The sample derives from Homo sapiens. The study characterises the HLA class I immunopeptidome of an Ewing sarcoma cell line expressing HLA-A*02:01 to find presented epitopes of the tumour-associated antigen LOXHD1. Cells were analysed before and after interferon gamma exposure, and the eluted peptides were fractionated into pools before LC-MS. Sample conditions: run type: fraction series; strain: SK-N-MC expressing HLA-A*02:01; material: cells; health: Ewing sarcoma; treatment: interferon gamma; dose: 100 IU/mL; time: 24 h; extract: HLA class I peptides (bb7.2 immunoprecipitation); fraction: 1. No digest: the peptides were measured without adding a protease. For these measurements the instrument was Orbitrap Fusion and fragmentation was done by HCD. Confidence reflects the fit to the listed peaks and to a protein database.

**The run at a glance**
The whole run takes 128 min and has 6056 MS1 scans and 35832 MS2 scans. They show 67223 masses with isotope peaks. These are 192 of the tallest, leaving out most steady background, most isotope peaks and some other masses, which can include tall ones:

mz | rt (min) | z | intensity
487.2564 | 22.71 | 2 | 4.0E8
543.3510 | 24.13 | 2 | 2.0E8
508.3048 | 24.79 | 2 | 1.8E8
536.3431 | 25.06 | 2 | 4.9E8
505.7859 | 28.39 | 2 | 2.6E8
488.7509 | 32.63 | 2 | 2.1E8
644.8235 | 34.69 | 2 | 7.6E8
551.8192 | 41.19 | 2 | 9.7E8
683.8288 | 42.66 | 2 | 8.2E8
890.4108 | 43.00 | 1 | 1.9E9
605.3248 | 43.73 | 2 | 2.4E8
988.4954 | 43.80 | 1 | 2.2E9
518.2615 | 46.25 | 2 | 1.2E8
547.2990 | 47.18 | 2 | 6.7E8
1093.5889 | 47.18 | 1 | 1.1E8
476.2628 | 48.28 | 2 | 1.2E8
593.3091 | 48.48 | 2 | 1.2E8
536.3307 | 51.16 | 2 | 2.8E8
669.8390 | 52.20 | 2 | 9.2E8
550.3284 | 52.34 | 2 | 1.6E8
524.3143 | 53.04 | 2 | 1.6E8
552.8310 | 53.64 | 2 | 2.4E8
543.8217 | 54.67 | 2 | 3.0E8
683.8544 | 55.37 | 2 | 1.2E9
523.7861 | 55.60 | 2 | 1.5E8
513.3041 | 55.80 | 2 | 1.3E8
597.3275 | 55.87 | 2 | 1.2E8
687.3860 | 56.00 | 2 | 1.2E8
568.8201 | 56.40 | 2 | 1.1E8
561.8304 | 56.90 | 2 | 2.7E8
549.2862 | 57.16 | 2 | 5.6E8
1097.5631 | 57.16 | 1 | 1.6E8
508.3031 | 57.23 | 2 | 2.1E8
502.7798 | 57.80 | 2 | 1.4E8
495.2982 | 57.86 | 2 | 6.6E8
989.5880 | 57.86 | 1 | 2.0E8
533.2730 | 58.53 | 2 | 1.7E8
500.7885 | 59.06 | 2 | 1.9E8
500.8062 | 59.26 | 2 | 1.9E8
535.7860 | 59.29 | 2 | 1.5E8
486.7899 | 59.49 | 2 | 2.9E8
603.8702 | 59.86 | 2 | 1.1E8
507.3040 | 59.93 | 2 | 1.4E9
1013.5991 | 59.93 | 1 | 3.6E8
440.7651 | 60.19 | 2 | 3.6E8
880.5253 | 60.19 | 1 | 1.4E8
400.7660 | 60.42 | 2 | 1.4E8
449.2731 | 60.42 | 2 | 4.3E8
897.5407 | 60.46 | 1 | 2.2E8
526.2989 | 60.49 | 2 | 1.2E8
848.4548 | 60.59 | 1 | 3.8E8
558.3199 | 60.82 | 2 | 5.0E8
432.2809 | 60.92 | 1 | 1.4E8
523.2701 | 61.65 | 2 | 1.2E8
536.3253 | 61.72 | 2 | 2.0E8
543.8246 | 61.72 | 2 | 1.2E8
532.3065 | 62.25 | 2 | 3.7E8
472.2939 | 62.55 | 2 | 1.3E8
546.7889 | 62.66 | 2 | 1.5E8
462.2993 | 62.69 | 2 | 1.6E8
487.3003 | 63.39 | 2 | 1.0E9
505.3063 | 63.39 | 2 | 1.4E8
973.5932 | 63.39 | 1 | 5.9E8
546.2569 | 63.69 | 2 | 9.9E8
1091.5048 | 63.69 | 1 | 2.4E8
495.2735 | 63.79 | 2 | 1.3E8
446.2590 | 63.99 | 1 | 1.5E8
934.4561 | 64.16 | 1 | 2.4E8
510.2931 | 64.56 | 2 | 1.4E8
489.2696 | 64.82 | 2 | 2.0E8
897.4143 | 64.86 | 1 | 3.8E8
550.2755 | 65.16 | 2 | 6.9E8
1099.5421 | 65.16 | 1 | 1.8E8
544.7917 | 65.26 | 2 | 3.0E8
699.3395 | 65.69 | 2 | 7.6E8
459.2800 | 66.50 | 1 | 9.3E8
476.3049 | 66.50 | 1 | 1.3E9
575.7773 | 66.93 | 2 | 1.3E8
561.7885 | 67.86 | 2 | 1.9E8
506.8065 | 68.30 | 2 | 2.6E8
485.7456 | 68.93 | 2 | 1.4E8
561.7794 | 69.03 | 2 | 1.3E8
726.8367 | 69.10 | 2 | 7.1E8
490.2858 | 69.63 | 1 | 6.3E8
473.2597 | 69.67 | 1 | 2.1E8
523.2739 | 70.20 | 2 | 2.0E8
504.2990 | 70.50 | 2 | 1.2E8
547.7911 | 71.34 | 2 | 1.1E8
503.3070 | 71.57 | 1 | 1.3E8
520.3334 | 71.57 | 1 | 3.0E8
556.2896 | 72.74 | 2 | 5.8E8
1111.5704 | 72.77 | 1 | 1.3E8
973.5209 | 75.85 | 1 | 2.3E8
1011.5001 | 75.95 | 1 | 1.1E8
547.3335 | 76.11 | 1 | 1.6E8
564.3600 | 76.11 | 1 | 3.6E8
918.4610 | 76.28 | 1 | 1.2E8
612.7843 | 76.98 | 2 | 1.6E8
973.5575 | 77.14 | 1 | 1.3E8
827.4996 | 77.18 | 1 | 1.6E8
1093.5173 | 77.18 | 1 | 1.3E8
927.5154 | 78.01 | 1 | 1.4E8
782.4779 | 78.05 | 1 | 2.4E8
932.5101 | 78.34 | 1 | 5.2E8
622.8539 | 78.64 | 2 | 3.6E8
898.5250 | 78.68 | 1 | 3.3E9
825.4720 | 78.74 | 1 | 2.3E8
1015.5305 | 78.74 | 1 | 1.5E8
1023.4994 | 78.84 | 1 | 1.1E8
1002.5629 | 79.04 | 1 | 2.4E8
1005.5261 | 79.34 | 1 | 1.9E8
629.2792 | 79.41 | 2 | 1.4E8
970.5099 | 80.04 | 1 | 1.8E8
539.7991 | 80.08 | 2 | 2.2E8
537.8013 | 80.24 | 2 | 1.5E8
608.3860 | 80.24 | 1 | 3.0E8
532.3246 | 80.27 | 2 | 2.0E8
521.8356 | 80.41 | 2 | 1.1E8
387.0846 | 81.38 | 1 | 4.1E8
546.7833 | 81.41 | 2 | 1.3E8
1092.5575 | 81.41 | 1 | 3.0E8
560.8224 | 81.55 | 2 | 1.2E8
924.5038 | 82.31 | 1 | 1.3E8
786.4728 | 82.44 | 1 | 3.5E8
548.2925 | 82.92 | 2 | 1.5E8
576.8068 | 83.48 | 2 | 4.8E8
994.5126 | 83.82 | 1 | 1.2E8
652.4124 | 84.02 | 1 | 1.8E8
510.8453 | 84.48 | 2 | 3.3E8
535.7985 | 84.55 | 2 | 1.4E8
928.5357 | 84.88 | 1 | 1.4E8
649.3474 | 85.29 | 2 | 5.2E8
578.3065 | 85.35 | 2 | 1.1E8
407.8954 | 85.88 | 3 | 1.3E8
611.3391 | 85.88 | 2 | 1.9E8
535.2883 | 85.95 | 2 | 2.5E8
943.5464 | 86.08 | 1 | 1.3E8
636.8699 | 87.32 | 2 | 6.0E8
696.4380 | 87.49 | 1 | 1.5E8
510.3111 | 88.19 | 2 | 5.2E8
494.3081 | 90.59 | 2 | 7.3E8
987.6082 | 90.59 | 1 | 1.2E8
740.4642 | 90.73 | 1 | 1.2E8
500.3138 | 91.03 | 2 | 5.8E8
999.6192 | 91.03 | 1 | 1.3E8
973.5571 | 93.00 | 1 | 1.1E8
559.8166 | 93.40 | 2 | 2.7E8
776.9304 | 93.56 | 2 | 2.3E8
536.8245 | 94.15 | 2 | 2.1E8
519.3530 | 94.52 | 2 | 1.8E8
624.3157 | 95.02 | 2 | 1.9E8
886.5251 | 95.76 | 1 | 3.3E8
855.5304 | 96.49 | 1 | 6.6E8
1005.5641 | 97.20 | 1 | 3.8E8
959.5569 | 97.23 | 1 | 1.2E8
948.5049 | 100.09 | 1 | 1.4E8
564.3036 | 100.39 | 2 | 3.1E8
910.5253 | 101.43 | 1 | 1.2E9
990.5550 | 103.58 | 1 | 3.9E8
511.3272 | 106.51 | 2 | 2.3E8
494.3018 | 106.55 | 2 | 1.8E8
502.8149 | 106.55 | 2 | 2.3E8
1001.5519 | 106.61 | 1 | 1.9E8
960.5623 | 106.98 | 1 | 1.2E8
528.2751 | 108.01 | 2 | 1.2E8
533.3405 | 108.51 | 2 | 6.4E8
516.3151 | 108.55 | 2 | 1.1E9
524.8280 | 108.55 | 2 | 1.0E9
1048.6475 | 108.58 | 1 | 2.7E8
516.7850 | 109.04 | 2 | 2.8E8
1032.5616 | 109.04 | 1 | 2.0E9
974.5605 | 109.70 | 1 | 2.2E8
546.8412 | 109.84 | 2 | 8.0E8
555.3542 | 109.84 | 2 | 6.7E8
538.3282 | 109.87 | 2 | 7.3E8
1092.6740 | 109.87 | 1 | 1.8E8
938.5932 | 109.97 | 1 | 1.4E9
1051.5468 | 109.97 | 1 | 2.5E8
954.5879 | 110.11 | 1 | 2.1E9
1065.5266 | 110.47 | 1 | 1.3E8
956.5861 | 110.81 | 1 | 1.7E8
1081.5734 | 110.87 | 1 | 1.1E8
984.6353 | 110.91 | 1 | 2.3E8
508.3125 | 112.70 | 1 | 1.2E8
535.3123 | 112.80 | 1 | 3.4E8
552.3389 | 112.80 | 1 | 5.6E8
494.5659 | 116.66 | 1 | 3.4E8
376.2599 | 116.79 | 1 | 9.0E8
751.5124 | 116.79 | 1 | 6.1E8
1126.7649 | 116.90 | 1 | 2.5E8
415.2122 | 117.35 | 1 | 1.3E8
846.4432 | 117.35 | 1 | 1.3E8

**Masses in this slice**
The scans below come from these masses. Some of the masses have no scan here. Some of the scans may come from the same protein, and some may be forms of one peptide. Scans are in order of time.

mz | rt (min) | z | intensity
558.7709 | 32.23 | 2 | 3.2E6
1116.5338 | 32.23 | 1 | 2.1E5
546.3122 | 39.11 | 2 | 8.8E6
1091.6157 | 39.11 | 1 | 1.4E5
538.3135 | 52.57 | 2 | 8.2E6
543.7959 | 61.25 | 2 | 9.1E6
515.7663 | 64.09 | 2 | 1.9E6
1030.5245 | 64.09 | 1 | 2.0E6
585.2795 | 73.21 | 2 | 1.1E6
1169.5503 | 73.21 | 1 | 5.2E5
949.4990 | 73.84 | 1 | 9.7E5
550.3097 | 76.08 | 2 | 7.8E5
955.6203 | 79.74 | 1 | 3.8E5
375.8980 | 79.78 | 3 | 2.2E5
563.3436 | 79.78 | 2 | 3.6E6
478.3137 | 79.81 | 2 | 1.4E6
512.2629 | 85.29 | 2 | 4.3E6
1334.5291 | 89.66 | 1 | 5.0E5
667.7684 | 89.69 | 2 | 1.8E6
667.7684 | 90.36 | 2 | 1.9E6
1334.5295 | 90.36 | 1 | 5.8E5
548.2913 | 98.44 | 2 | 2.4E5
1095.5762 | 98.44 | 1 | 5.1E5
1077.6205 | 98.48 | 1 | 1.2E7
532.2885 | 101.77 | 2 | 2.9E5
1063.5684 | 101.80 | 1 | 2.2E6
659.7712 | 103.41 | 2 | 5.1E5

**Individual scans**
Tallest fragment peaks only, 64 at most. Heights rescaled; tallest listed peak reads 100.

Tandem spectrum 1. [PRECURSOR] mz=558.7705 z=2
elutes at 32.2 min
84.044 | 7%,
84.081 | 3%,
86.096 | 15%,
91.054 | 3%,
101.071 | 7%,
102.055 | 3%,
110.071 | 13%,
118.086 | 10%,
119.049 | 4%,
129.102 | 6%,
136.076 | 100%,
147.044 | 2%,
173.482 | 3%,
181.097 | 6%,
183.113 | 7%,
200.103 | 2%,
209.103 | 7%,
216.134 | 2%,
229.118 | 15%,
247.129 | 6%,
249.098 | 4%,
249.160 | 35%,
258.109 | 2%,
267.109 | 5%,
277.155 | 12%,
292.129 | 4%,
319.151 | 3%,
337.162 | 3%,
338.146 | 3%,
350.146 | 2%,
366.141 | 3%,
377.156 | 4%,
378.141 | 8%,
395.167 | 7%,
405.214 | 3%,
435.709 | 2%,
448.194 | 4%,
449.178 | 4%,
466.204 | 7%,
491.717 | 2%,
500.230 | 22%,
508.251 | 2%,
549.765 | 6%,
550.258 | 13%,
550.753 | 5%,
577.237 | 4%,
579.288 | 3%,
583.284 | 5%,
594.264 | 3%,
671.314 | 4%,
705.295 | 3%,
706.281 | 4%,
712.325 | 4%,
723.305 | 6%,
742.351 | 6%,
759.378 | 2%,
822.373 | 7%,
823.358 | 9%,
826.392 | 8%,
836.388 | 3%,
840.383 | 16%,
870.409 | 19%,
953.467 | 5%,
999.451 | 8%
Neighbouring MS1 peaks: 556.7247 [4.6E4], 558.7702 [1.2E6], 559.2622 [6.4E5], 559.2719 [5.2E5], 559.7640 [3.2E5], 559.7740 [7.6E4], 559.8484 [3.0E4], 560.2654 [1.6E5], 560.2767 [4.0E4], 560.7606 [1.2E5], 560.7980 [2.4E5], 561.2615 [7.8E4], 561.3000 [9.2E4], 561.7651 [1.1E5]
Annotation:
* 118.09 = y1 +V
* 247.13 = y2 +E
* 583.28 = y5 +HAQ
* 712.33 = y6 +E
* 840.38 = y7 +Q
* 953.47 = y8 +L
* 277.16 = b2 +YL
* 405.21 = b3 +Q
* 671.31 = b5 +EH
* 742.35 = b6 +A
* 870.41 = b7 +Q
* 435.71 = b7^2+
* 999.45 = b8 +E
* 500.23 = b8^2+
* 229.12 = y2-18
* 822.37 = y7-18
* 823.36 = y7-17
* 491.72 = b8-17^2+
* 249.16 = a2
* 549.77 = precursor-18^2+
* 550.26 = precursor-17^2+
* 200.10 = int. AQ
* 209.10 = int. HA
* 249.10 = int. EH-18
* 258.11 = int. QE
* 267.11 = int. EH
* 337.16 = int. HAQ
* 338.15 = int. EHA
* 377.16 = int. QEH-18
* 395.17 = int. QEH
* 466.20 = int. QEHA
* 508.25 = int. LQEH
* 84.04 = Imm-E-18
* 86.10 = Imm-L/I
* 101.07 = Imm-Q
* 102.06 = Imm-E
* 110.07 = Imm-H
* 136.08 = Imm-Y
Top candidate: YLQEHAQEV
P(correct): 99%
Could also be: n/a
Source protein: Pumilio homolog 3 (PUM3, Q15397)

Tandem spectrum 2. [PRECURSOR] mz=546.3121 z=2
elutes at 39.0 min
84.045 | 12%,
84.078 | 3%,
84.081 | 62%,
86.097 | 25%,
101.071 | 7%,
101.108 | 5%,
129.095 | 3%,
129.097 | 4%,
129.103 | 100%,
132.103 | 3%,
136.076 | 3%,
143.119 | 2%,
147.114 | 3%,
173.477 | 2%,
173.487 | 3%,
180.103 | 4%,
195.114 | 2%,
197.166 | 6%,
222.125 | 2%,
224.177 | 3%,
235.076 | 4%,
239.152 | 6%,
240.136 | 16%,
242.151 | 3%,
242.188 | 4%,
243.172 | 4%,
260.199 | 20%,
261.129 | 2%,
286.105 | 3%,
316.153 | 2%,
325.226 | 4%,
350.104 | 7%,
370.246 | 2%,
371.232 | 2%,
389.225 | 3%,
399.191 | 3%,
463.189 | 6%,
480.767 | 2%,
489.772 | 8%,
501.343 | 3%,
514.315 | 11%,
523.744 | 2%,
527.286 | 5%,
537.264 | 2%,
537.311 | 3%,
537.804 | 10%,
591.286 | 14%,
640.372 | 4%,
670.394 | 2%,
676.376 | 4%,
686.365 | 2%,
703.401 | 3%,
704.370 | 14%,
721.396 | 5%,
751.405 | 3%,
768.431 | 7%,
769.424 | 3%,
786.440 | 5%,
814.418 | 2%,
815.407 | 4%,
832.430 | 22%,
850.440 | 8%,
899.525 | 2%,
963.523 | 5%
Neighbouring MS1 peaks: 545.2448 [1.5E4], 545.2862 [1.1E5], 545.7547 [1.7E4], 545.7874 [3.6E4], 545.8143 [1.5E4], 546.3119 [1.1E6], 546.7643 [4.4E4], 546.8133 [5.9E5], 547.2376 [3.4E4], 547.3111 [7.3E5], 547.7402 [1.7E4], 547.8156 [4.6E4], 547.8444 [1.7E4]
Annotation:
* 132.10 = y1 +L
* 260.20 = y2 +K
* 501.34 = y4 +LQ
* 703.40 = y6 +SD
* 850.44 = y7 +M[Oxidation]
* 963.52 = y8 +L
* 242.19 = b2 +KL
* 389.23 = b3 +M[Oxidation]
* 591.29 = b5 +SD
* 704.37 = b6 +L
* 832.43 = b7 +Q
* 480.77 = b8^2+ +K
* 243.17 = y2-17
* 370.25 = y3-18
* 371.23 = y3-17
* 786.44 = y7-64
* 899.53 = y8-64
* 224.18 = b2-18
* 325.23 = b3-64
* 527.29 = b5-64
* 640.37 = b6-64
* 686.37 = b6-18
* 768.43 = b7-64
* 814.42 = b7-18
* 815.41 = b7-17
* 101.11 = a1
* 676.38 = a6
* 514.32 = precursor-64^2+
* 537.31 = precursor-18^2+
* 537.80 = precursor-17^2+
* 316.15 = int. SDL
* 350.10 = int. M[Oxidation]SD
* 463.19 = int. LM[Oxidation]SD
* 84.05 = Imm-Q-17
* 84.08 = Imm-K-17
* 86.10 = Imm-L/I
* 101.07 = Imm-Q
Top candidate: KLM[Oxidation]SDLQKL
P(correct): 99%
Could also be: n/a
Source protein: Pumilio homolog 3 (PUM3, Q15397)

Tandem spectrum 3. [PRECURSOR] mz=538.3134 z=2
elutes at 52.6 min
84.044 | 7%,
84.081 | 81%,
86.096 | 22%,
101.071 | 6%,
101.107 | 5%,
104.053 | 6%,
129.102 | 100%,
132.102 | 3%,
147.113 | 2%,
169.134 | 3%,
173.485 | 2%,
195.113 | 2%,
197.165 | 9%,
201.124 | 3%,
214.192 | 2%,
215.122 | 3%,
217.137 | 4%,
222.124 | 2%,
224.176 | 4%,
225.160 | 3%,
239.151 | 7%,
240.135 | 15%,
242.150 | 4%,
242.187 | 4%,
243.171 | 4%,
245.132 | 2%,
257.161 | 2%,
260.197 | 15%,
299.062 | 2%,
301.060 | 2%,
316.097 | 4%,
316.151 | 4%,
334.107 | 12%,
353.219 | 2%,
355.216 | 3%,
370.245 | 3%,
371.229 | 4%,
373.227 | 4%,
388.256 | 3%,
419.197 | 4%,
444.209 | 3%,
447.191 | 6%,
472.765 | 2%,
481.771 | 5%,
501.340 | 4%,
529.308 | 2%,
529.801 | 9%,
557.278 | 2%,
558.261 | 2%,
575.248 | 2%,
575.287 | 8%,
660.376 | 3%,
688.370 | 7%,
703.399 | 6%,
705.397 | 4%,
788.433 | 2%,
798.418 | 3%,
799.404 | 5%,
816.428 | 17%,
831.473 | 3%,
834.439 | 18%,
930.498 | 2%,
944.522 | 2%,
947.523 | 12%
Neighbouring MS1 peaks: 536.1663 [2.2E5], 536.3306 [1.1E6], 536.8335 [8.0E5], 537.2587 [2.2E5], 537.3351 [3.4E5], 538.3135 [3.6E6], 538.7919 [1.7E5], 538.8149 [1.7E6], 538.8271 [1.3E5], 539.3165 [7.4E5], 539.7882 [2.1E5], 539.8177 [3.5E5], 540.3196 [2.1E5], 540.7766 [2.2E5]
Against scan 2, this peptide measures about 16.00 Da lighter. The peaks in common include scan 2's b2, y1, y2, y4 and y6. Shifted by that mass, divided by the ion's charge: that scan's b3 to 373.23, b5 to 575.29, b6 to 688.37, b7 to 816.43, b8^2+ to 472.77.
Annotation:
* 132.10 = y1 +L
* 260.20 = y2 +K
* 388.26 = y3 +Q
* 501.34 = y4 +L
* 703.40 = y6 +SD
* 834.44 = y7 +M
* 947.52 = y8 +L
* 242.19 = b2 +KL
* 373.23 = b3 +M
* 575.29 = b5 +SD
* 688.37 = b6 +L
* 816.43 = b7 +Q
* 944.52 = b8 +K
* 472.77 = b8^2+
* 243.17 = y2-17
* 370.25 = y3-18
* 371.23 = y3-17
* 930.50 = y8-17
* 224.18 = b2-18
* 225.16 = b2-17
* 355.22 = b3-18
* 557.28 = b5-18
* 558.26 = b5-17
* 798.42 = b7-18
* 799.40 = b7-17
* 101.11 = a1
* 214.19 = a2
* 660.38 = a6
* 788.43 = a7
* 529.31 = precursor-18^2+
* 529.80 = precursor-17^2+
* 316.10 = int. MSD-18
* 316.15 = int. SDL
* 334.11 = int. MSD
* 444.21 = int. SDLQ
* 447.19 = int. LMSD
* 84.04 = Imm-Q-17
* 84.08 = Imm-K-17
* 86.10 = Imm-L/I
* 101.07 = Imm-Q
* 104.05 = Imm-M
Top candidate: KLMSDLQKL
P(correct): 99%
Could also be: n/a
Source protein: Pumilio homolog 3 (PUM3, Q15397)

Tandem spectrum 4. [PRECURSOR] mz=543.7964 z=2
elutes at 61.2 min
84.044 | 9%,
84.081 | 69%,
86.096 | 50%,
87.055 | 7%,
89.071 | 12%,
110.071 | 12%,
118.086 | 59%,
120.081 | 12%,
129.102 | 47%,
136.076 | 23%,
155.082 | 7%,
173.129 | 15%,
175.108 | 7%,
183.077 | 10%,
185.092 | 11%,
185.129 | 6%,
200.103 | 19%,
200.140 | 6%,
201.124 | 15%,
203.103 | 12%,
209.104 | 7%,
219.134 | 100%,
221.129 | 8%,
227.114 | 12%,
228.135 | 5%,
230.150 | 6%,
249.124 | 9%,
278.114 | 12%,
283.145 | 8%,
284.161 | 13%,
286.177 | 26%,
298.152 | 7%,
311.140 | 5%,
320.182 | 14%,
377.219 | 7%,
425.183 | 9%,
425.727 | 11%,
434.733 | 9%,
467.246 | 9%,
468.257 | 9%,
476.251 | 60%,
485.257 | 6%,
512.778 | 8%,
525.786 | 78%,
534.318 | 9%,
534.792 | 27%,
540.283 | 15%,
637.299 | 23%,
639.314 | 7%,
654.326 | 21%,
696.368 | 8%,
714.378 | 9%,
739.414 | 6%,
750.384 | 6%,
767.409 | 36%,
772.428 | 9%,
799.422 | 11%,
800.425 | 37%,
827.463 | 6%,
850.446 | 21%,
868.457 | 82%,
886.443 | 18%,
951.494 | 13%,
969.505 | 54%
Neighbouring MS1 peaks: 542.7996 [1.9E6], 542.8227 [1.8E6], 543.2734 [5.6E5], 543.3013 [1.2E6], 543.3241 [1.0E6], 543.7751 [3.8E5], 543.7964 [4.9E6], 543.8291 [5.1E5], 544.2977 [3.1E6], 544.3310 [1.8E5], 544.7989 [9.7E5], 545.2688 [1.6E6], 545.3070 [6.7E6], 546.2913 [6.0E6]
Annotation:
* 118.09 = y1 +V
* 219.13 = y2 +T
* 320.18 = y3 +T
* 230.15 = b2 +KT
* 377.22 = b3 +F
* 540.28 = b4 +Y
* 654.33 = b5 +N
* 767.41 = b6 +L
* 868.46 = b7 +T
* 434.73 = b7^2+
* 969.51 = b8 +T
* 485.26 = b8^2+
* 201.12 = y2-18
* 637.30 = b5-17
* 750.38 = b6-17
* 850.45 = b7-18
* 425.73 = b7-18^2+
* 951.49 = b8-18
* 476.25 = b8-18^2+
* 739.41 = a6
* 534.79 = precursor-18^2+
* 175.11 = int. TT-28
* 185.09 = int. TT-18
* 200.14 = int. NL-28
* 203.10 = int. TT
* 221.13 = int. TF-28
* 228.14 = int. NL
* 249.12 = int. TF
* 278.11 = int. YN
* 283.15 = int. FY-28
* 311.14 = int. FY
* 425.18 = int. FYN
* 84.08 = Imm-K-17
* 86.10 = Imm-L/I
* 87.06 = Imm-N
* 120.08 = Imm-F
* 136.08 = Imm-Y
Top candidate: KTFYNLTTV
P(correct): 99%
Could also be: n/a
Source protein: WASH complex subunit 4 (WASHC4, Q2M389)

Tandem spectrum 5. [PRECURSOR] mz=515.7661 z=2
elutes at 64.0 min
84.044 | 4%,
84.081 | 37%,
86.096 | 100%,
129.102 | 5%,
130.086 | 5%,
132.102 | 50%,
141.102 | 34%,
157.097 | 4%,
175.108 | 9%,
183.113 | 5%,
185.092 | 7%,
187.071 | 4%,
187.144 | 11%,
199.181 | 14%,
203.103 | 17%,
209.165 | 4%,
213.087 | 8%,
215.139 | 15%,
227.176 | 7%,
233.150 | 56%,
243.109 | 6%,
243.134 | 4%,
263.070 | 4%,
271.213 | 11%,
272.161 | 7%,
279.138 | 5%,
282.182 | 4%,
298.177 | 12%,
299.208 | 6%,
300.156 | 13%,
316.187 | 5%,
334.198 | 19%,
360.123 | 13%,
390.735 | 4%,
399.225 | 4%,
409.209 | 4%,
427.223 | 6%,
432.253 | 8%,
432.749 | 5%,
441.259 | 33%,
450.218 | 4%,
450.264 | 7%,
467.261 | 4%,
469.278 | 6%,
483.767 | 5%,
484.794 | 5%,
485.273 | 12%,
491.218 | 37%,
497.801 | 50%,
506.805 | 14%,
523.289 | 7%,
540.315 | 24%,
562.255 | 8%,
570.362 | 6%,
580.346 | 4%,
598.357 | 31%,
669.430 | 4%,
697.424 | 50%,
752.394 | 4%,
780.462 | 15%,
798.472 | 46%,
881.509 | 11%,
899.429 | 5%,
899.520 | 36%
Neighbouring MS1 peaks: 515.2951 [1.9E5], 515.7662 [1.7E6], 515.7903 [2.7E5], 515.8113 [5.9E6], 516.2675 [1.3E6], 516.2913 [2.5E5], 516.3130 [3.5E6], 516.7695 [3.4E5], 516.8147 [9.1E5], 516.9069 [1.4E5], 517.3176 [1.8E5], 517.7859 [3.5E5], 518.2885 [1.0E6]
Annotation:
* 132.10 = y1 +L
* 279.14 = y2 +M[Oxidation]
* 491.22 = y4 +PD
* 562.26 = y5 +A
* 227.18 = b2 +LL
* 469.28 = b4 +NQ
* 540.32 = b5 +A
* 752.39 = b7 +PD
* 899.43 = b8 +M[Oxidation]
* 215.14 = y2-64
* 209.17 = b2-18
* 523.29 = b5-17
* 199.18 = a2
* 483.77 = precursor-64^2+
* 360.12 = int. PDM[Oxidation]
* 84.04 = Imm-Q-17
* 86.10 = Imm-L/I
Top candidate: LLNQAPDM[Oxidation]L
P(correct): 99%
Could also be: n/a
Source protein: Ras GTPase-activating protein-binding protein 1 (G3BP1, Q13283)

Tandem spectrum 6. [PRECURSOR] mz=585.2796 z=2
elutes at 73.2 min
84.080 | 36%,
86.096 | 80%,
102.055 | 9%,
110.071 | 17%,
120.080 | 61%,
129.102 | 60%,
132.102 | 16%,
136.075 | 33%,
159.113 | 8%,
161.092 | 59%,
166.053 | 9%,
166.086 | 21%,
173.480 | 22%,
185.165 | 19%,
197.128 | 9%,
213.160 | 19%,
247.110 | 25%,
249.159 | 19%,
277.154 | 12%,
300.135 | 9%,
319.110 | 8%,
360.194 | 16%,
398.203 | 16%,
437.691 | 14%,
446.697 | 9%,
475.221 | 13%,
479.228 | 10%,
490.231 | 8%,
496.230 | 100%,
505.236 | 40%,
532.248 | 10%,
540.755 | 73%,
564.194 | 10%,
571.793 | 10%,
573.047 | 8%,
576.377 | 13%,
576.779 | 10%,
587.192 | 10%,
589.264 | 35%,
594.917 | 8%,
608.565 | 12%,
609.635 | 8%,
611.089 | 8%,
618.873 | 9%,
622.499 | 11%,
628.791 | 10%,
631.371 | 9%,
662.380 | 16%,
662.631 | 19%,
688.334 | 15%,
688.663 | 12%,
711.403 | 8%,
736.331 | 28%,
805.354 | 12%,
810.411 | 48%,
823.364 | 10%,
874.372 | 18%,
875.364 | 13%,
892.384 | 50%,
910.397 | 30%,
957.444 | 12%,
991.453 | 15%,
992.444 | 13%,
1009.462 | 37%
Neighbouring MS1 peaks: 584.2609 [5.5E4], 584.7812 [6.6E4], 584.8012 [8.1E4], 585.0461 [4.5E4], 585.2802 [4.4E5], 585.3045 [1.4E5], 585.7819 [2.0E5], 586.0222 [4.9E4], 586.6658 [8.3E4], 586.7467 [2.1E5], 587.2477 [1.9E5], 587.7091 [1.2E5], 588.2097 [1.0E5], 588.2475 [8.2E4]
Annotation:
* 161.09 = y2 +AA
* 247.11 = b2 +VM[Oxidation]
* 360.19 = b3 +L
* 475.22 = b4 +D
* 589.26 = b5 +N
* 736.33 = b6 +F
* 823.36 = b7 +S
* 910.40 = b8 +S
* 1009.46 = b9 +V
* 805.35 = b7-18
* 892.38 = b8-18
* 991.45 = b9-18
* 992.44 = b9-17
* 490.23 = int. LDNF
* 86.10 = Imm-L/I
* 120.08 = Imm-F
Top candidate: VM[Oxidation]LDNFSSVAA
P(correct): 99%
Could also be: n/a
Source protein: Zinc finger protein 707 (ZNF707, Q96C28)

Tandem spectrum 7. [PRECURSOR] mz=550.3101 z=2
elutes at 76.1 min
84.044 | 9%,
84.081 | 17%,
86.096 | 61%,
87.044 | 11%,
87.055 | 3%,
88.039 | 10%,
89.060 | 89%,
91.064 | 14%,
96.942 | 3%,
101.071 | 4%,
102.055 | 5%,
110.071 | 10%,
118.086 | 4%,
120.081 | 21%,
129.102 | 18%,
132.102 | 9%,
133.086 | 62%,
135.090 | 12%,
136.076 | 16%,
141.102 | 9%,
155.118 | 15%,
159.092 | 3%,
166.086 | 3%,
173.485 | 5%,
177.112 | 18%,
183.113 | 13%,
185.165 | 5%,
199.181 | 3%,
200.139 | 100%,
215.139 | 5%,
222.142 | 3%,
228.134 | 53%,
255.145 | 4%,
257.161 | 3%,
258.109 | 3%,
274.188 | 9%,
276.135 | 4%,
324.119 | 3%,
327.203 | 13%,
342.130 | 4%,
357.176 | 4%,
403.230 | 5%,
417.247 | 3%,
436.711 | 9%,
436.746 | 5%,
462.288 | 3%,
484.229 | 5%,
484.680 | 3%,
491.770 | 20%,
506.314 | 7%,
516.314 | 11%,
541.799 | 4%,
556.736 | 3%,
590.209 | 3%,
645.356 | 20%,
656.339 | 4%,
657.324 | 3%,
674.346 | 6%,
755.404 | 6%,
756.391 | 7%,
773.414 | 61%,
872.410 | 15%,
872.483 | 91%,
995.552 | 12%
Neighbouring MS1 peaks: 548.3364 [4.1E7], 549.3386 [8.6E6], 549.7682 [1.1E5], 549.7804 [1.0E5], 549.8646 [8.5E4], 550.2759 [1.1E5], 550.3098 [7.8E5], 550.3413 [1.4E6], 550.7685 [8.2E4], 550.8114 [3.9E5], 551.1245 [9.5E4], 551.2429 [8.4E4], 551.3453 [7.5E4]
Annotation:
* 118.09 = y1 +V
* 274.19 = y2 +R
* 403.23 = y3 +E
* 516.31 = y4 +L
* 645.36 = y5 +E
* 773.41 = y6 +Q
* 872.48 = y7 +V
* 436.75 = y7^2+
* 228.13 = b2 +NI
* 327.20 = b3 +V
* 491.77 = b8^2+
* 257.16 = y2-17
* 755.40 = y6-18
* 756.39 = y6-17
* 87.06 = a1
* 200.14 = a2
* 541.80 = precursor-17^2+
* 258.11 = int. QE
* 357.18 = int. VQE
* 84.04 = Imm-E-18
* 86.10 = Imm-L/I
* 101.07 = Imm-Q
* 102.06 = Imm-E
Top candidate: NIVQELERV
P(correct): 99%
Could also be: n/a
Source protein: Next to BRCA1 gene 1 protein (NBR1, Q14596)

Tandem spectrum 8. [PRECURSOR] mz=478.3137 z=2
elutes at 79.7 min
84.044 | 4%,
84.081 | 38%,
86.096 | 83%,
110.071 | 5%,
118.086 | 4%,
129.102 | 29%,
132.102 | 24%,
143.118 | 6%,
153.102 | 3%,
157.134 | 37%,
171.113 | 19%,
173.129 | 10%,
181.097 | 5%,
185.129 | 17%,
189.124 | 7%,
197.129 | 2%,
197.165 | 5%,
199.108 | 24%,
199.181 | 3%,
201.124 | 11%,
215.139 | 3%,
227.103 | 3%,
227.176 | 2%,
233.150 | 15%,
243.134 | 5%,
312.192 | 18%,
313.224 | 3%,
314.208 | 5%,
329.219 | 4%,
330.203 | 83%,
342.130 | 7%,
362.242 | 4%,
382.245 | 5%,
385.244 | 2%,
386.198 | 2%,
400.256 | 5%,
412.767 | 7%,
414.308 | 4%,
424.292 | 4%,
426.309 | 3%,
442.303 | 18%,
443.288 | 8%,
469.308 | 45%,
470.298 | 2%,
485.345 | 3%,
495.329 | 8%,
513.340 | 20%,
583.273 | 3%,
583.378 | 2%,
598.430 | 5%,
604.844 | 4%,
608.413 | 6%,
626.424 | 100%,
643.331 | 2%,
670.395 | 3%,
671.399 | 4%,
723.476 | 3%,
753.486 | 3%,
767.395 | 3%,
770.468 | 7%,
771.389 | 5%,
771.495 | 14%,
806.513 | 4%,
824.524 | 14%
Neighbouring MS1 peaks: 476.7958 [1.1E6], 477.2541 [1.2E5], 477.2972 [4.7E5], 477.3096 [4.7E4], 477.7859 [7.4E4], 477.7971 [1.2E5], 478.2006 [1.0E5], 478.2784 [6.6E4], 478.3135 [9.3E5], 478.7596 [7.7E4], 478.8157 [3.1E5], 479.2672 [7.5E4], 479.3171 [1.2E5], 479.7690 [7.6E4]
Annotation:
* 132.10 = y1 +L
* 233.15 = y2 +T
* 330.20 = y3 +P
* 443.29 = y4 +I
* 771.50 = y7 +KSL
* 185.13 = b2 +AL
* 313.22 = b3 +K
* 400.26 = b4 +S
* 513.34 = b5 +L
* 626.42 = b6 +I
* 723.48 = b7 +P
* 362.24 = b7^2+
* 824.52 = b8 +T
* 412.77 = b8^2+
* 215.14 = y2-18
* 312.19 = y3-18
* 753.49 = y7-18
* 382.25 = b4-18
* 495.33 = b5-18
* 608.41 = b6-18
* 806.51 = b8-18
* 157.13 = a2
* 485.35 = a5
* 598.43 = a6
* 469.31 = precursor-18^2+
* 171.11 = int. PT-28
* 173.13 = int. SL-28
* 181.10 = int. PT-18
* 199.11 = int. PT
* 199.18 = int. LI-28
* 201.12 = int. SL
* 227.18 = int. LI
* 314.21 = int. SLI
* 329.22 = int. LKS
* 442.30 = int. LKSL
* 84.08 = Imm-K-17
* 86.10 = Imm-L/I
Top candidate: ALKSLIPTL
P(correct): 99%
Could also be: n/a
Source protein: Pumilio homolog 3 (PUM3, Q15397)

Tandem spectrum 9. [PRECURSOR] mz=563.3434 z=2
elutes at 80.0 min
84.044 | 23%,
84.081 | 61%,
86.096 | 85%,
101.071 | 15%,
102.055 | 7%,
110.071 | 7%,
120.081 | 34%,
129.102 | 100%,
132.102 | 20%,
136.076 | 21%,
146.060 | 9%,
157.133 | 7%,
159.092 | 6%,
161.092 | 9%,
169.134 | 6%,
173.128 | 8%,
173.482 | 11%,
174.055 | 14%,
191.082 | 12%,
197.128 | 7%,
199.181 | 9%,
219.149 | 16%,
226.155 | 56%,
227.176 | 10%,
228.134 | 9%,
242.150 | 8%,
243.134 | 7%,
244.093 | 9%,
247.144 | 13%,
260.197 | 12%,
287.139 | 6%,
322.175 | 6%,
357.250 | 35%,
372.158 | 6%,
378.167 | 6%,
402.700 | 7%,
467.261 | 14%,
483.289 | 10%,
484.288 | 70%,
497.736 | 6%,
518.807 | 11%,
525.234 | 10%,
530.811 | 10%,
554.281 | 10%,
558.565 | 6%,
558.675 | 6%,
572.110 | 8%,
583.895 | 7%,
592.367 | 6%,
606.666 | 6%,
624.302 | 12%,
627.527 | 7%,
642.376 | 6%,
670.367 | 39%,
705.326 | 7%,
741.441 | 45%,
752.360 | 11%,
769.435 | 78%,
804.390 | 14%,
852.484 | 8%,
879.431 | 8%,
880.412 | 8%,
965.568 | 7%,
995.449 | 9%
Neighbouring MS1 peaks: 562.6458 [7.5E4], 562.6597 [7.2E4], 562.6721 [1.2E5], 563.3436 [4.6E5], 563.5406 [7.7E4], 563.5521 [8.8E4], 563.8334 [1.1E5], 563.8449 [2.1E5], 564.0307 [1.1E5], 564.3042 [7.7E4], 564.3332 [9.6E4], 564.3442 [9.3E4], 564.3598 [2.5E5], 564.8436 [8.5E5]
Annotation:
* 132.10 = y1 +L
* 260.20 = y2 +K
* 357.25 = y3 +P
* 484.29 = b4
* 670.37 = b5 +W
* 769.44 = b6 +V
* 467.26 = b4-17
* 642.38 = a5
* 741.44 = a6
* 84.08 = Imm-K-17
* 86.10 = Imm-L/I
* 159.09 = Imm-W
Top candidate: RVLDWVPKL
P(correct): 99%
Could also be: n/a
Source protein: Neuron navigator 1 (NAV1, Q8NEY1)
Probably co-isolated: FVYDVQDQL, 2+, precursor 563.78. Ions: b2 247.14, b4 525.23, b5 624.30, b6 752.36, b8 995.45

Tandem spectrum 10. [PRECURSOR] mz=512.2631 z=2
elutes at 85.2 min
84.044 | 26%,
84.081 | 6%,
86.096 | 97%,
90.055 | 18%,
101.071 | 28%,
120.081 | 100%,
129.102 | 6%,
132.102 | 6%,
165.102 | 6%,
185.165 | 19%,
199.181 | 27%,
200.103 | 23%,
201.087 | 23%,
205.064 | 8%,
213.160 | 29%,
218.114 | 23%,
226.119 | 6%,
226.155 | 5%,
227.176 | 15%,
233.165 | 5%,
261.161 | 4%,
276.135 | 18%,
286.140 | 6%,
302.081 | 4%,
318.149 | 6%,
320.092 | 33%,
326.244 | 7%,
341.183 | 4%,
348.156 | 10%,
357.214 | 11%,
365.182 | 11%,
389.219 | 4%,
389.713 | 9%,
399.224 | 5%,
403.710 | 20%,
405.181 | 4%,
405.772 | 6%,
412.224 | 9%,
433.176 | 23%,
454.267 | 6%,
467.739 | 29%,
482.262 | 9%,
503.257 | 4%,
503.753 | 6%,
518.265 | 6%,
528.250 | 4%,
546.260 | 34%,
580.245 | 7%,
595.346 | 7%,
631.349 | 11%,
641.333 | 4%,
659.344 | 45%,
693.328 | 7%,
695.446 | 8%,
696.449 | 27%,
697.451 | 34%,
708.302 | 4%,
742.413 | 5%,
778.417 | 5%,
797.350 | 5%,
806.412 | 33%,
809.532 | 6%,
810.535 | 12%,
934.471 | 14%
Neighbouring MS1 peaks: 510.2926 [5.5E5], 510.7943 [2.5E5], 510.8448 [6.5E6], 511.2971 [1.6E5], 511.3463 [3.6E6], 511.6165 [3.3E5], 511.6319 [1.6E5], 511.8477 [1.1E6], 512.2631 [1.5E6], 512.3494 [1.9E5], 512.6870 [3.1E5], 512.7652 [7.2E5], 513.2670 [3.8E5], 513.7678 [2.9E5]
Annotation:
* 90.06 = y1 +A
* 218.11 = y2 +Q
* 365.18 = y3 +F
* 797.35 = y7
* 227.18 = b2 +LL
* 399.22 = b4 +DG
* 546.26 = b5 +M[Oxidation]
* 659.34 = b6 +I
* 806.41 = b7 +F
* 934.47 = b8 +Q
* 200.10 = y2-18
* 201.09 = y2-17
* 348.16 = y3-17
* 482.26 = b5-64
* 528.25 = b5-18
* 595.35 = b6-64
* 641.33 = b6-18
* 742.41 = b7-64
* 199.18 = a2
* 518.27 = a5
* 631.35 = a6
* 778.42 = a7
* 503.26 = precursor-18^2+
* 503.75 = precursor-17^2+
* 205.06 = int. GM[Oxidation]
* 233.17 = int. IF-28
* 261.16 = int. IF
* 276.14 = int. FQ
* 286.14 = int. LDG
* 318.15 = int. GM[Oxidation]I
* 320.09 = int. DGM[Oxidation]
* 389.22 = int. IFQ
* 433.18 = int. LDGM[Oxidation]
* 84.04 = Imm-Q-17
* 86.10 = Imm-L/I
* 101.07 = Imm-Q
* 120.08 = Imm-F
Top candidate: LLDGM[Oxidation]IFQA
P(correct): 99%
Could also be: n/a
Source protein: WASH complex subunit 4 (WASHC4, Q2M389)

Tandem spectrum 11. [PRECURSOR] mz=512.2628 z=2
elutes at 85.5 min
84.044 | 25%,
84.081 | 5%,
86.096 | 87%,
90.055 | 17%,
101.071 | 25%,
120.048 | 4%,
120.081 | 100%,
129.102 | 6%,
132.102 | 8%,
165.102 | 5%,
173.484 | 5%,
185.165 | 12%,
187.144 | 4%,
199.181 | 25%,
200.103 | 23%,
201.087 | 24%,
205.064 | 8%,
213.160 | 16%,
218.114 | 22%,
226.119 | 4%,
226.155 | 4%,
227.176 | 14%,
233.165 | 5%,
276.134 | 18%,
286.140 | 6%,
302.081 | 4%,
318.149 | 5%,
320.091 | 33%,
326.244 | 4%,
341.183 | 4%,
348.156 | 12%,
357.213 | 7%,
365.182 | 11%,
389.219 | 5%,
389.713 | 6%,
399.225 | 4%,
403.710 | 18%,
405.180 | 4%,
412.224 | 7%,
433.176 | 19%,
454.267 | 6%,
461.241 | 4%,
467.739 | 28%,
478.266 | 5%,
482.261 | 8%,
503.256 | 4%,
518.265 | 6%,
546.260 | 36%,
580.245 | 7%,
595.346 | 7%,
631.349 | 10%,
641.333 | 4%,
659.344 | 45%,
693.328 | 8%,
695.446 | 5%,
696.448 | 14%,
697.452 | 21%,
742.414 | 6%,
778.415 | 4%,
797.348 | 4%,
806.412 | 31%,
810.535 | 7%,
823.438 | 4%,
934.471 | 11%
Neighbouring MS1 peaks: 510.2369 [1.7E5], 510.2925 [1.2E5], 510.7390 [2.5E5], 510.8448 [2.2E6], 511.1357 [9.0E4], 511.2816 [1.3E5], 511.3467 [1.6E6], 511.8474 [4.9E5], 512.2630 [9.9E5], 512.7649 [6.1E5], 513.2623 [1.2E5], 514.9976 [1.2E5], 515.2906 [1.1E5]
The same precursor as scan 10 and at about the same time. Recurring here: scan 10's b5, b6, b7, b8, y1, y2, y3 and y7.
Annotation:
* 90.06 = y1 +A
* 218.11 = y2 +Q
* 365.18 = y3 +F
* 478.27 = y4 +I
* 797.35 = y7 +DGM[Oxidation]
* 227.18 = b2 +LL
* 399.23 = b4 +DG
* 546.26 = b5 +M[Oxidation]
* 659.34 = b6 +I
* 806.41 = b7 +F
* 934.47 = b8 +Q
* 200.10 = y2-18
* 201.09 = y2-17
* 348.16 = y3-17
* 461.24 = y4-17
* 482.26 = b5-64
* 595.35 = b6-64
* 641.33 = b6-18
* 742.41 = b7-64
* 199.18 = a2
* 518.27 = a5
* 631.35 = a6
* 778.42 = a7
* 503.26 = precursor-18^2+
* 205.06 = int. GM[Oxidation]
* 276.13 = int. FQ
* 286.14 = int. LDG
* 318.15 = int. GM[Oxidation]I
* 320.09 = int. DGM[Oxidation]
* 389.22 = int. IFQ
* 433.18 = int. LDGM[Oxidation]
* 84.04 = Imm-Q-17
* 86.10 = Imm-L/I
* 101.07 = Imm-Q
* 120.08 = Imm-F
Top candidate: LLDGM[Oxidation]IFQA
P(correct): 99%
Could also be: n/a
Source protein: WASH complex subunit 4 (WASHC4, Q2M389)

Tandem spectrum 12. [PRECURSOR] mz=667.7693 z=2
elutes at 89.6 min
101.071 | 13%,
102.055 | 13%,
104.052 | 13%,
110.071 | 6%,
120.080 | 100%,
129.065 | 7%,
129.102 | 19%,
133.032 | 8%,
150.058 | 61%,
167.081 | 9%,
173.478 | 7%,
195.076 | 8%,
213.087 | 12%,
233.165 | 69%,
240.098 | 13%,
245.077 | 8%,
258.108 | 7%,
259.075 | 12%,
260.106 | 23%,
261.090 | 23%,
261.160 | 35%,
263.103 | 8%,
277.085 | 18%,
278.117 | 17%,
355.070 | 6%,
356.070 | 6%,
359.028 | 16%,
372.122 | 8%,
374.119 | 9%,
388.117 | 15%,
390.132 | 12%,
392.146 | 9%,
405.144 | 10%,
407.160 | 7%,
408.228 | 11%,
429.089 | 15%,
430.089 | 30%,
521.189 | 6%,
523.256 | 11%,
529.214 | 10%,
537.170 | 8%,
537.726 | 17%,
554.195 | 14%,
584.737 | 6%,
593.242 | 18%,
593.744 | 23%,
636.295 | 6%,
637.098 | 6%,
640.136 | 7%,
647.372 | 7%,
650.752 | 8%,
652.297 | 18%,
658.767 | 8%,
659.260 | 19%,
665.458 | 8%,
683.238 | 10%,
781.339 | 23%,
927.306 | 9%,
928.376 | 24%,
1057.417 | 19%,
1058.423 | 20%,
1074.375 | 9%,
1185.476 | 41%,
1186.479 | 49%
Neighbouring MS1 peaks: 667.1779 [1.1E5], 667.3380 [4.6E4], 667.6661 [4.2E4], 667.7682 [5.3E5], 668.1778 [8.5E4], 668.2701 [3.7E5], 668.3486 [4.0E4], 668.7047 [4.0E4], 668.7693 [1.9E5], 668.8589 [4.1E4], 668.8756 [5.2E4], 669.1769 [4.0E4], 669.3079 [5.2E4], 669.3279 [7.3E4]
Annotation:
* 150.06 = y1 +M
* 278.12 = y2 +Q
* 407.16 = y3 +E
* 554.20 = y4 +M[Oxidation]
* 683.24 = y5 +E
* 927.31 = y7 +DE
* 1074.38 = y8 +F
* 261.16 = b2 +FL
* 408.23 = b3 +F
* 523.26 = b4 +D
* 652.30 = b5 +E
* 781.34 = b6 +E
* 928.38 = b7 +M[Oxidation]
* 1057.42 = b8 +E
* 1185.48 = b9 +Q
* 260.11 = y2-18
* 261.09 = y2-17
* 390.13 = y3-17
* 537.17 = y4-17
* 233.17 = a2
* 658.77 = precursor-18^2+
* 659.26 = precursor-17^2+
* 240.10 = int. EQ-18
* 245.08 = int. DE
* 258.11 = int. EQ
* 259.08 = int. EM[Oxidation]-18
* 263.10 = int. FD
* 277.09 = int. EM[Oxidation]
* 374.12 = int. DEE
* 392.15 = int. FDE
* 405.14 = int. M[Oxidation]EQ
* 521.19 = int. FDEE
* 101.07 = Imm-Q
* 102.06 = Imm-E
* 104.05 = Imm-M
* 120.08 = Imm-F
* 1058.42 = b8 iso1
* 1186.48 = b9 iso1
Top candidate: FLFDEEM[Oxidation]EQM
P(correct): 99%
Could also be: n/a
Source protein: La-related protein 1 (LARP1, Q6PKG0)

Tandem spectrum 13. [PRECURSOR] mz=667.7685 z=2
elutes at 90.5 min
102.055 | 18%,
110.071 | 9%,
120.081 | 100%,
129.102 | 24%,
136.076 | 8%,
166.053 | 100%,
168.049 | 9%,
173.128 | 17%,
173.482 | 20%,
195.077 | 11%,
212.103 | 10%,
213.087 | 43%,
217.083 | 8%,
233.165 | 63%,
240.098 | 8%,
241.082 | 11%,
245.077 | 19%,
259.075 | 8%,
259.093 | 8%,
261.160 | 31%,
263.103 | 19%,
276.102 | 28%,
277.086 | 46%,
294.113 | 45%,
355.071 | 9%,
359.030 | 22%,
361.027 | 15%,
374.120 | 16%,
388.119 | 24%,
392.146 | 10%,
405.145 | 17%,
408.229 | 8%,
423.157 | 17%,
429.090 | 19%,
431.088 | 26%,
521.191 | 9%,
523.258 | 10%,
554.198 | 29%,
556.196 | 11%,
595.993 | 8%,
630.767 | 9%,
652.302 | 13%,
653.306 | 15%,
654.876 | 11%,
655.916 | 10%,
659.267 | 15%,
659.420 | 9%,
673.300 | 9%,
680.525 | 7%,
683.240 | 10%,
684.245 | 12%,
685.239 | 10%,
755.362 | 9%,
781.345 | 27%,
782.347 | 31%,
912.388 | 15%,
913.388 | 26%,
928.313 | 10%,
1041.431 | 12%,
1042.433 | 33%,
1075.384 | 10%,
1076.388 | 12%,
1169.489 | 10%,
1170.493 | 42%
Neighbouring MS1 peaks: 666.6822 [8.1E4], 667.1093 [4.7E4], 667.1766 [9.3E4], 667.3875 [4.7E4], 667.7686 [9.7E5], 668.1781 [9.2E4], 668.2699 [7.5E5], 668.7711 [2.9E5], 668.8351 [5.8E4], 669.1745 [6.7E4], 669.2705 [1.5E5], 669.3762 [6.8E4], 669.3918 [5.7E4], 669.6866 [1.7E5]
Same precursor as scan 12. A modification may sit on another residue here, which would move the fragments between the two sites. Recurring here: scan 12's b2, b3, b4, b5, b6, y4 and y5.
Annotation:
* 166.05 = y1 +M[Oxidation]
* 294.11 = y2 +Q
* 423.16 = y3 +E
* 554.20 = y4 +M
* 683.24 = y5 +E
* 261.16 = b2 +FL
* 408.23 = b3 +F
* 523.26 = b4 +D
* 652.30 = b5 +E
* 781.35 = b6 +E
* 912.39 = b7 +M
* 1041.43 = b8 +E
* 1169.49 = b9 +Q
* 276.10 = y2-18
* 277.09 = y2-17
* 405.15 = y3-18
* 233.17 = a2
* 217.08 = int. DE-28
* 241.08 = int. EE-18
* 245.08 = int. DE
* 259.09 = int. EE
* 263.10 = int. FD
* 374.12 = int. DEE
* 392.15 = int. FDE
* 521.19 = int. FDEE
* 102.06 = Imm-E
* 120.08 = Imm-F
Top candidate: FLFDEEMEQM[Oxidation]
P(correct): 99%
Could also be: n/a
Source protein: La-related protein 1 (LARP1, Q6PKG0)

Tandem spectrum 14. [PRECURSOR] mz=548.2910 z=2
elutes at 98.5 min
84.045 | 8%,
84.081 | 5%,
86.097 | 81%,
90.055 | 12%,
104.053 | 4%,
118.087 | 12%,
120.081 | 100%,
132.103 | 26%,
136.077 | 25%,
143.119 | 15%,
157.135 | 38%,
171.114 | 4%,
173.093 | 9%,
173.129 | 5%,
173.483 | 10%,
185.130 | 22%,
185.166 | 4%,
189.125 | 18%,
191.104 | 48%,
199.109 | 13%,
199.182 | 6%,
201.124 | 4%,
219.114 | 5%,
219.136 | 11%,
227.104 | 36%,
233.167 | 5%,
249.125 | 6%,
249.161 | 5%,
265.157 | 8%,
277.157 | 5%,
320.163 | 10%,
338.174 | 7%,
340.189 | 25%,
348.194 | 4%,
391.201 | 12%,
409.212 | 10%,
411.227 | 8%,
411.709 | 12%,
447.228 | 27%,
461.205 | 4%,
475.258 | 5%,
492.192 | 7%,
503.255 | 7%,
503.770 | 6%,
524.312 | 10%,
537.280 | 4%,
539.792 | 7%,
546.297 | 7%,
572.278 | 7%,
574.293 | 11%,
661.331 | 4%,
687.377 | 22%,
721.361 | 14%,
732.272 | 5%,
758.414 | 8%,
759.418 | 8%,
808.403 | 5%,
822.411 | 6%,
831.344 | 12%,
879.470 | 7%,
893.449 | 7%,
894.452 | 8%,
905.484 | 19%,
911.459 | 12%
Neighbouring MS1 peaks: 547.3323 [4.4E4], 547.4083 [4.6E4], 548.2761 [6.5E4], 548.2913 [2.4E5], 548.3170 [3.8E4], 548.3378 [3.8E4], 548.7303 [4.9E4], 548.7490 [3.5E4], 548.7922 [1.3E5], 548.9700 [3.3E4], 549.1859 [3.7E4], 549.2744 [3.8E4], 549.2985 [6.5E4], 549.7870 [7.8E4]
Annotation:
* 90.06 = y1 +A
* 191.10 = y2 +T
* 338.17 = y3 +F
* 409.21 = y4 +A
* 572.28 = y5 +Y
* 911.46 = y8 +PEL
* 185.13 = b2 +AL
* 411.23 = b4 +PE
* 524.31 = b5 +L
* 687.38 = b6 +Y
* 758.41 = b7 +A
* 905.48 = b8 +F
* 173.09 = y2-18
* 320.16 = y3-18
* 391.20 = y4-18
* 893.45 = y8-18
* 157.14 = a2
* 199.11 = int. PE-28
* 219.11 = int. AF
* 227.10 = int. PE
* 249.13 = int. FT
* 249.16 = int. LY-28
* 277.16 = int. LY
* 340.19 = int. LPE
* 348.19 = int. LYA
* 503.26 = int. PELY
* 574.29 = int. PELYA
* 721.36 = int. PELYAF
* 84.05 = Imm-E-18
* 86.10 = Imm-L/I
* 120.08 = Imm-F
* 136.08 = Imm-Y
Top candidate: ALPELYAFTA
P(correct): 99%
Could also be: n/a
Source protein: Neuronal pentraxin receptor (NPTXR, O95502)

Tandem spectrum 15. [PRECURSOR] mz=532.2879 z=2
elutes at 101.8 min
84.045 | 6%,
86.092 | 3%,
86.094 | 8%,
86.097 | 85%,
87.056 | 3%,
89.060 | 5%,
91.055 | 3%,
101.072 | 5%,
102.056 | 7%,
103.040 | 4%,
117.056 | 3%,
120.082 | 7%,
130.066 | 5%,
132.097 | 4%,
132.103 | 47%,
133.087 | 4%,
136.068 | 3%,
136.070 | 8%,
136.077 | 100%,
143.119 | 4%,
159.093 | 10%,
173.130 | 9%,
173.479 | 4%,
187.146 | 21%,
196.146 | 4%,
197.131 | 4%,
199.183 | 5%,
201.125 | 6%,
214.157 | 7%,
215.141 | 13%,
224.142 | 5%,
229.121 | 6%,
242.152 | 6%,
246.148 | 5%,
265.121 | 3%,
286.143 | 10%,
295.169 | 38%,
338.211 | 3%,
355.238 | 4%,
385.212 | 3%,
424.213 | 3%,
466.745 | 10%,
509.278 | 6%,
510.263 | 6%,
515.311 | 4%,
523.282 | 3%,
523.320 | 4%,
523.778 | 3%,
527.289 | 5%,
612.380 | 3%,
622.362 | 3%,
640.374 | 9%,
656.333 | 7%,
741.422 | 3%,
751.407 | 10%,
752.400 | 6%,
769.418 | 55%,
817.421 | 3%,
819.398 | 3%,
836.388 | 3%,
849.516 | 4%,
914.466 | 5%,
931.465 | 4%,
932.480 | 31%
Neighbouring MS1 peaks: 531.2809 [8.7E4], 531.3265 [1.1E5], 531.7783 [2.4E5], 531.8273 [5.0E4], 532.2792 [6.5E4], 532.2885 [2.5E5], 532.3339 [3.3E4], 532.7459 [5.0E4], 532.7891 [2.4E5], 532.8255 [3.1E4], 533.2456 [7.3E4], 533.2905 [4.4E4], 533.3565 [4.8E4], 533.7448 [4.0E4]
Annotation:
* 132.10 = y1 +L
* 295.17 = y2 +Y
* 424.21 = y3 +E
* 242.15 = b2 +QL
* 355.24 = b3 +I
* 527.29 = b5 +DG
* 640.37 = b6 +L
* 769.42 = b7 +E
* 932.48 = b8 +Y
* 224.14 = b2-18
* 338.21 = b3-17
* 509.28 = b5-18
* 510.26 = b5-17
* 622.36 = b6-18
* 751.41 = b7-18
* 914.47 = b8-18
* 101.07 = a1
* 214.16 = a2
* 612.38 = a6
* 741.42 = a7
* 523.28 = precursor-18^2+
* 523.78 = precursor-17^2+
* 201.13 = int. ID-28
* 229.12 = int. ID
* 286.14 = int. IDG
* 84.05 = Imm-E-18
* 86.10 = Imm-L/I
* 102.06 = Imm-E
* 136.08 = Imm-Y
Top candidate: QLIDGLEYL
P(correct): 99%
Could also be: n/a
Source protein: Serine/threonine-protein kinase STK11 (STK11, Q15831)

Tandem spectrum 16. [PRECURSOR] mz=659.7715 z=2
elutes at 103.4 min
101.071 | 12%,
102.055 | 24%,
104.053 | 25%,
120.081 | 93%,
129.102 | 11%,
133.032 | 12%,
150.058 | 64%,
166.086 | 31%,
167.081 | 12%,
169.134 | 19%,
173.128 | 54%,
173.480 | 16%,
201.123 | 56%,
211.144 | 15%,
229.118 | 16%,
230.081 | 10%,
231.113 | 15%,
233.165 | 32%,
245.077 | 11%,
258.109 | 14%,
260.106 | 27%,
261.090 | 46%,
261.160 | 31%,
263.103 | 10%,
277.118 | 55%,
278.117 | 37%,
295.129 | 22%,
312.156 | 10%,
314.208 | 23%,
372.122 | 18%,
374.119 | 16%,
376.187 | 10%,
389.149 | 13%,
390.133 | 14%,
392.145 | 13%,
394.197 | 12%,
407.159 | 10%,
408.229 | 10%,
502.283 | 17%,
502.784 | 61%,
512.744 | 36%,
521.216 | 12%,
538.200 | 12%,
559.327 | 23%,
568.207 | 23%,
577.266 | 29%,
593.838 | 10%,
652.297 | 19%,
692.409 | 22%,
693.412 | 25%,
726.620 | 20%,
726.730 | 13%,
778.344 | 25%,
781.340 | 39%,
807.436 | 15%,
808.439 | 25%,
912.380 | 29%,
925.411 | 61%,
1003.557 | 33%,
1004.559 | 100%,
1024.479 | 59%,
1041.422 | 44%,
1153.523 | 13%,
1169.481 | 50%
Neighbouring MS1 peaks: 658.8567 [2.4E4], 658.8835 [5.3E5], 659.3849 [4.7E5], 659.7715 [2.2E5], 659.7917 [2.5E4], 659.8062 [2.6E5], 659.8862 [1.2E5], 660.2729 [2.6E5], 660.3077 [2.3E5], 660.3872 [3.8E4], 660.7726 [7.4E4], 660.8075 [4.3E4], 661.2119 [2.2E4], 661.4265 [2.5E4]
Relative to scan 13, the neutral mass is about 15.99 Da lighter. The peaks in common include that scan's b2, b3, b5, b6, b7, b8 and b9. Shifted by that mass: that scan's y1 to 150.06, y2 to 278.12, y3 to 407.16, y4 to 538.20.
Annotation:
* 150.06 = y1 +M
* 278.12 = y2 +Q
* 407.16 = y3 +E
* 538.20 = y4 +M
* 261.16 = b2 +FL
* 408.23 = b3 +F
* 652.30 = b5 +DE
* 781.34 = b6 +E
* 912.38 = b7 +M
* 1041.42 = b8 +E
* 1169.48 = b9 +Q
* 260.11 = y2-18
* 261.09 = y2-17
* 389.15 = y3-18
* 390.13 = y3-17
* 233.17 = a2
* 374.12 = int. DEE
* 376.19 = int. LFD
* 392.15 = int. FDE
* 101.07 = Imm-Q
* 102.06 = Imm-E
* 104.05 = Imm-M
* 120.08 = Imm-F
Top candidate: FLFDEEMEQM
P(correct): 99%
Could also be: n/a
Source protein: La-related protein 1 (LARP1, Q6PKG0)
Probably co-isolated: YM[Oxidation]QEPLFVEF, 2+, precursor 659.81. Ions: y1 166.09, y2 295.13, y3 394.20, b4 568.21, b6 778.34, b7 925.41, b8 1024.48, b9 1153.52

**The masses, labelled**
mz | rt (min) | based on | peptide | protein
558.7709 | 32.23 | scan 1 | YLQEHAQEV | PUM3
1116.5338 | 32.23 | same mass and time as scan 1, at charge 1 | YLQEHAQEV | PUM3
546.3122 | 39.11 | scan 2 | KLM[Oxidation]SDLQKL | PUM3
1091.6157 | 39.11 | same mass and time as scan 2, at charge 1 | KLM[Oxidation]SDLQKL | PUM3
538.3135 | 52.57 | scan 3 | KLMSDLQKL | PUM3
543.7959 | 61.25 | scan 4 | KTFYNLTTV | WASHC4
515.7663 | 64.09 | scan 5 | LLNQAPDM[Oxidation]L | G3BP1
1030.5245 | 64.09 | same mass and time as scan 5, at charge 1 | LLNQAPDM[Oxidation]L | G3BP1
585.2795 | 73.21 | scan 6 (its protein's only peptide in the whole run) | VM[Oxidation]LDNFSSVAA | ZNF707 (rests on one peptide)
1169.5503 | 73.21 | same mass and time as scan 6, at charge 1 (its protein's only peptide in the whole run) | VM[Oxidation]LDNFSSVAA | ZNF707 (rests on one peptide)
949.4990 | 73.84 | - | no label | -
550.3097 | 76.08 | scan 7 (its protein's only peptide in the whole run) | NIVQELERV | NBR1 (rests on one peptide)
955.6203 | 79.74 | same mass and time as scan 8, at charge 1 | ALKSLIPTL | PUM3
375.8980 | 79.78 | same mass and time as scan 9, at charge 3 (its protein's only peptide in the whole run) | RVLDWVPKL | NAV1 (rests on one peptide)
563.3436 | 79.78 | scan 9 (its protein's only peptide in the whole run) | RVLDWVPKL | NAV1 (rests on one peptide)
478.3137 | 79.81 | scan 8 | ALKSLIPTL | PUM3
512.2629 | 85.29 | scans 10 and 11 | LLDGM[Oxidation]IFQA | WASHC4
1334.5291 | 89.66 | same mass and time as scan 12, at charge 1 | FLFDEEM[Oxidation]EQM | LARP1
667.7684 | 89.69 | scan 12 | FLFDEEM[Oxidation]EQM | LARP1
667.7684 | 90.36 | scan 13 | FLFDEEMEQM[Oxidation] | LARP1
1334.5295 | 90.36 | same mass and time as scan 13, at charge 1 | FLFDEEMEQM[Oxidation] | LARP1
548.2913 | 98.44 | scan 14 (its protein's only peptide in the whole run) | ALPELYAFTA | NPTXR (rests on one peptide)
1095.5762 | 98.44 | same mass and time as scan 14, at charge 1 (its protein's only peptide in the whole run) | ALPELYAFTA | NPTXR (rests on one peptide)
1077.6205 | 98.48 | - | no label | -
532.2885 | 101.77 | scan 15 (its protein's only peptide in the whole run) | QLIDGLEYL | STK11 (rests on one peptide)
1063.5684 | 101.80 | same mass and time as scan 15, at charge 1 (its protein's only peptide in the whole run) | QLIDGLEYL | STK11 (rests on one peptide)
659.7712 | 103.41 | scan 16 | FLFDEEMEQM | LARP1

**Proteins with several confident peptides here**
- Scans 1, 2, 3 and 8: 3 peptides of Pumilio homolog 3 (PUM3, Q15397). These scans cover residues 157-165, 493-501 and 621-629 of its 648 residues.
- Scans 4, 10 and 11: 2 peptides of WASH complex subunit 4 (WASHC4, Q2M389). These scans cover residues 255-263 and 735-743 of its 1173 residues.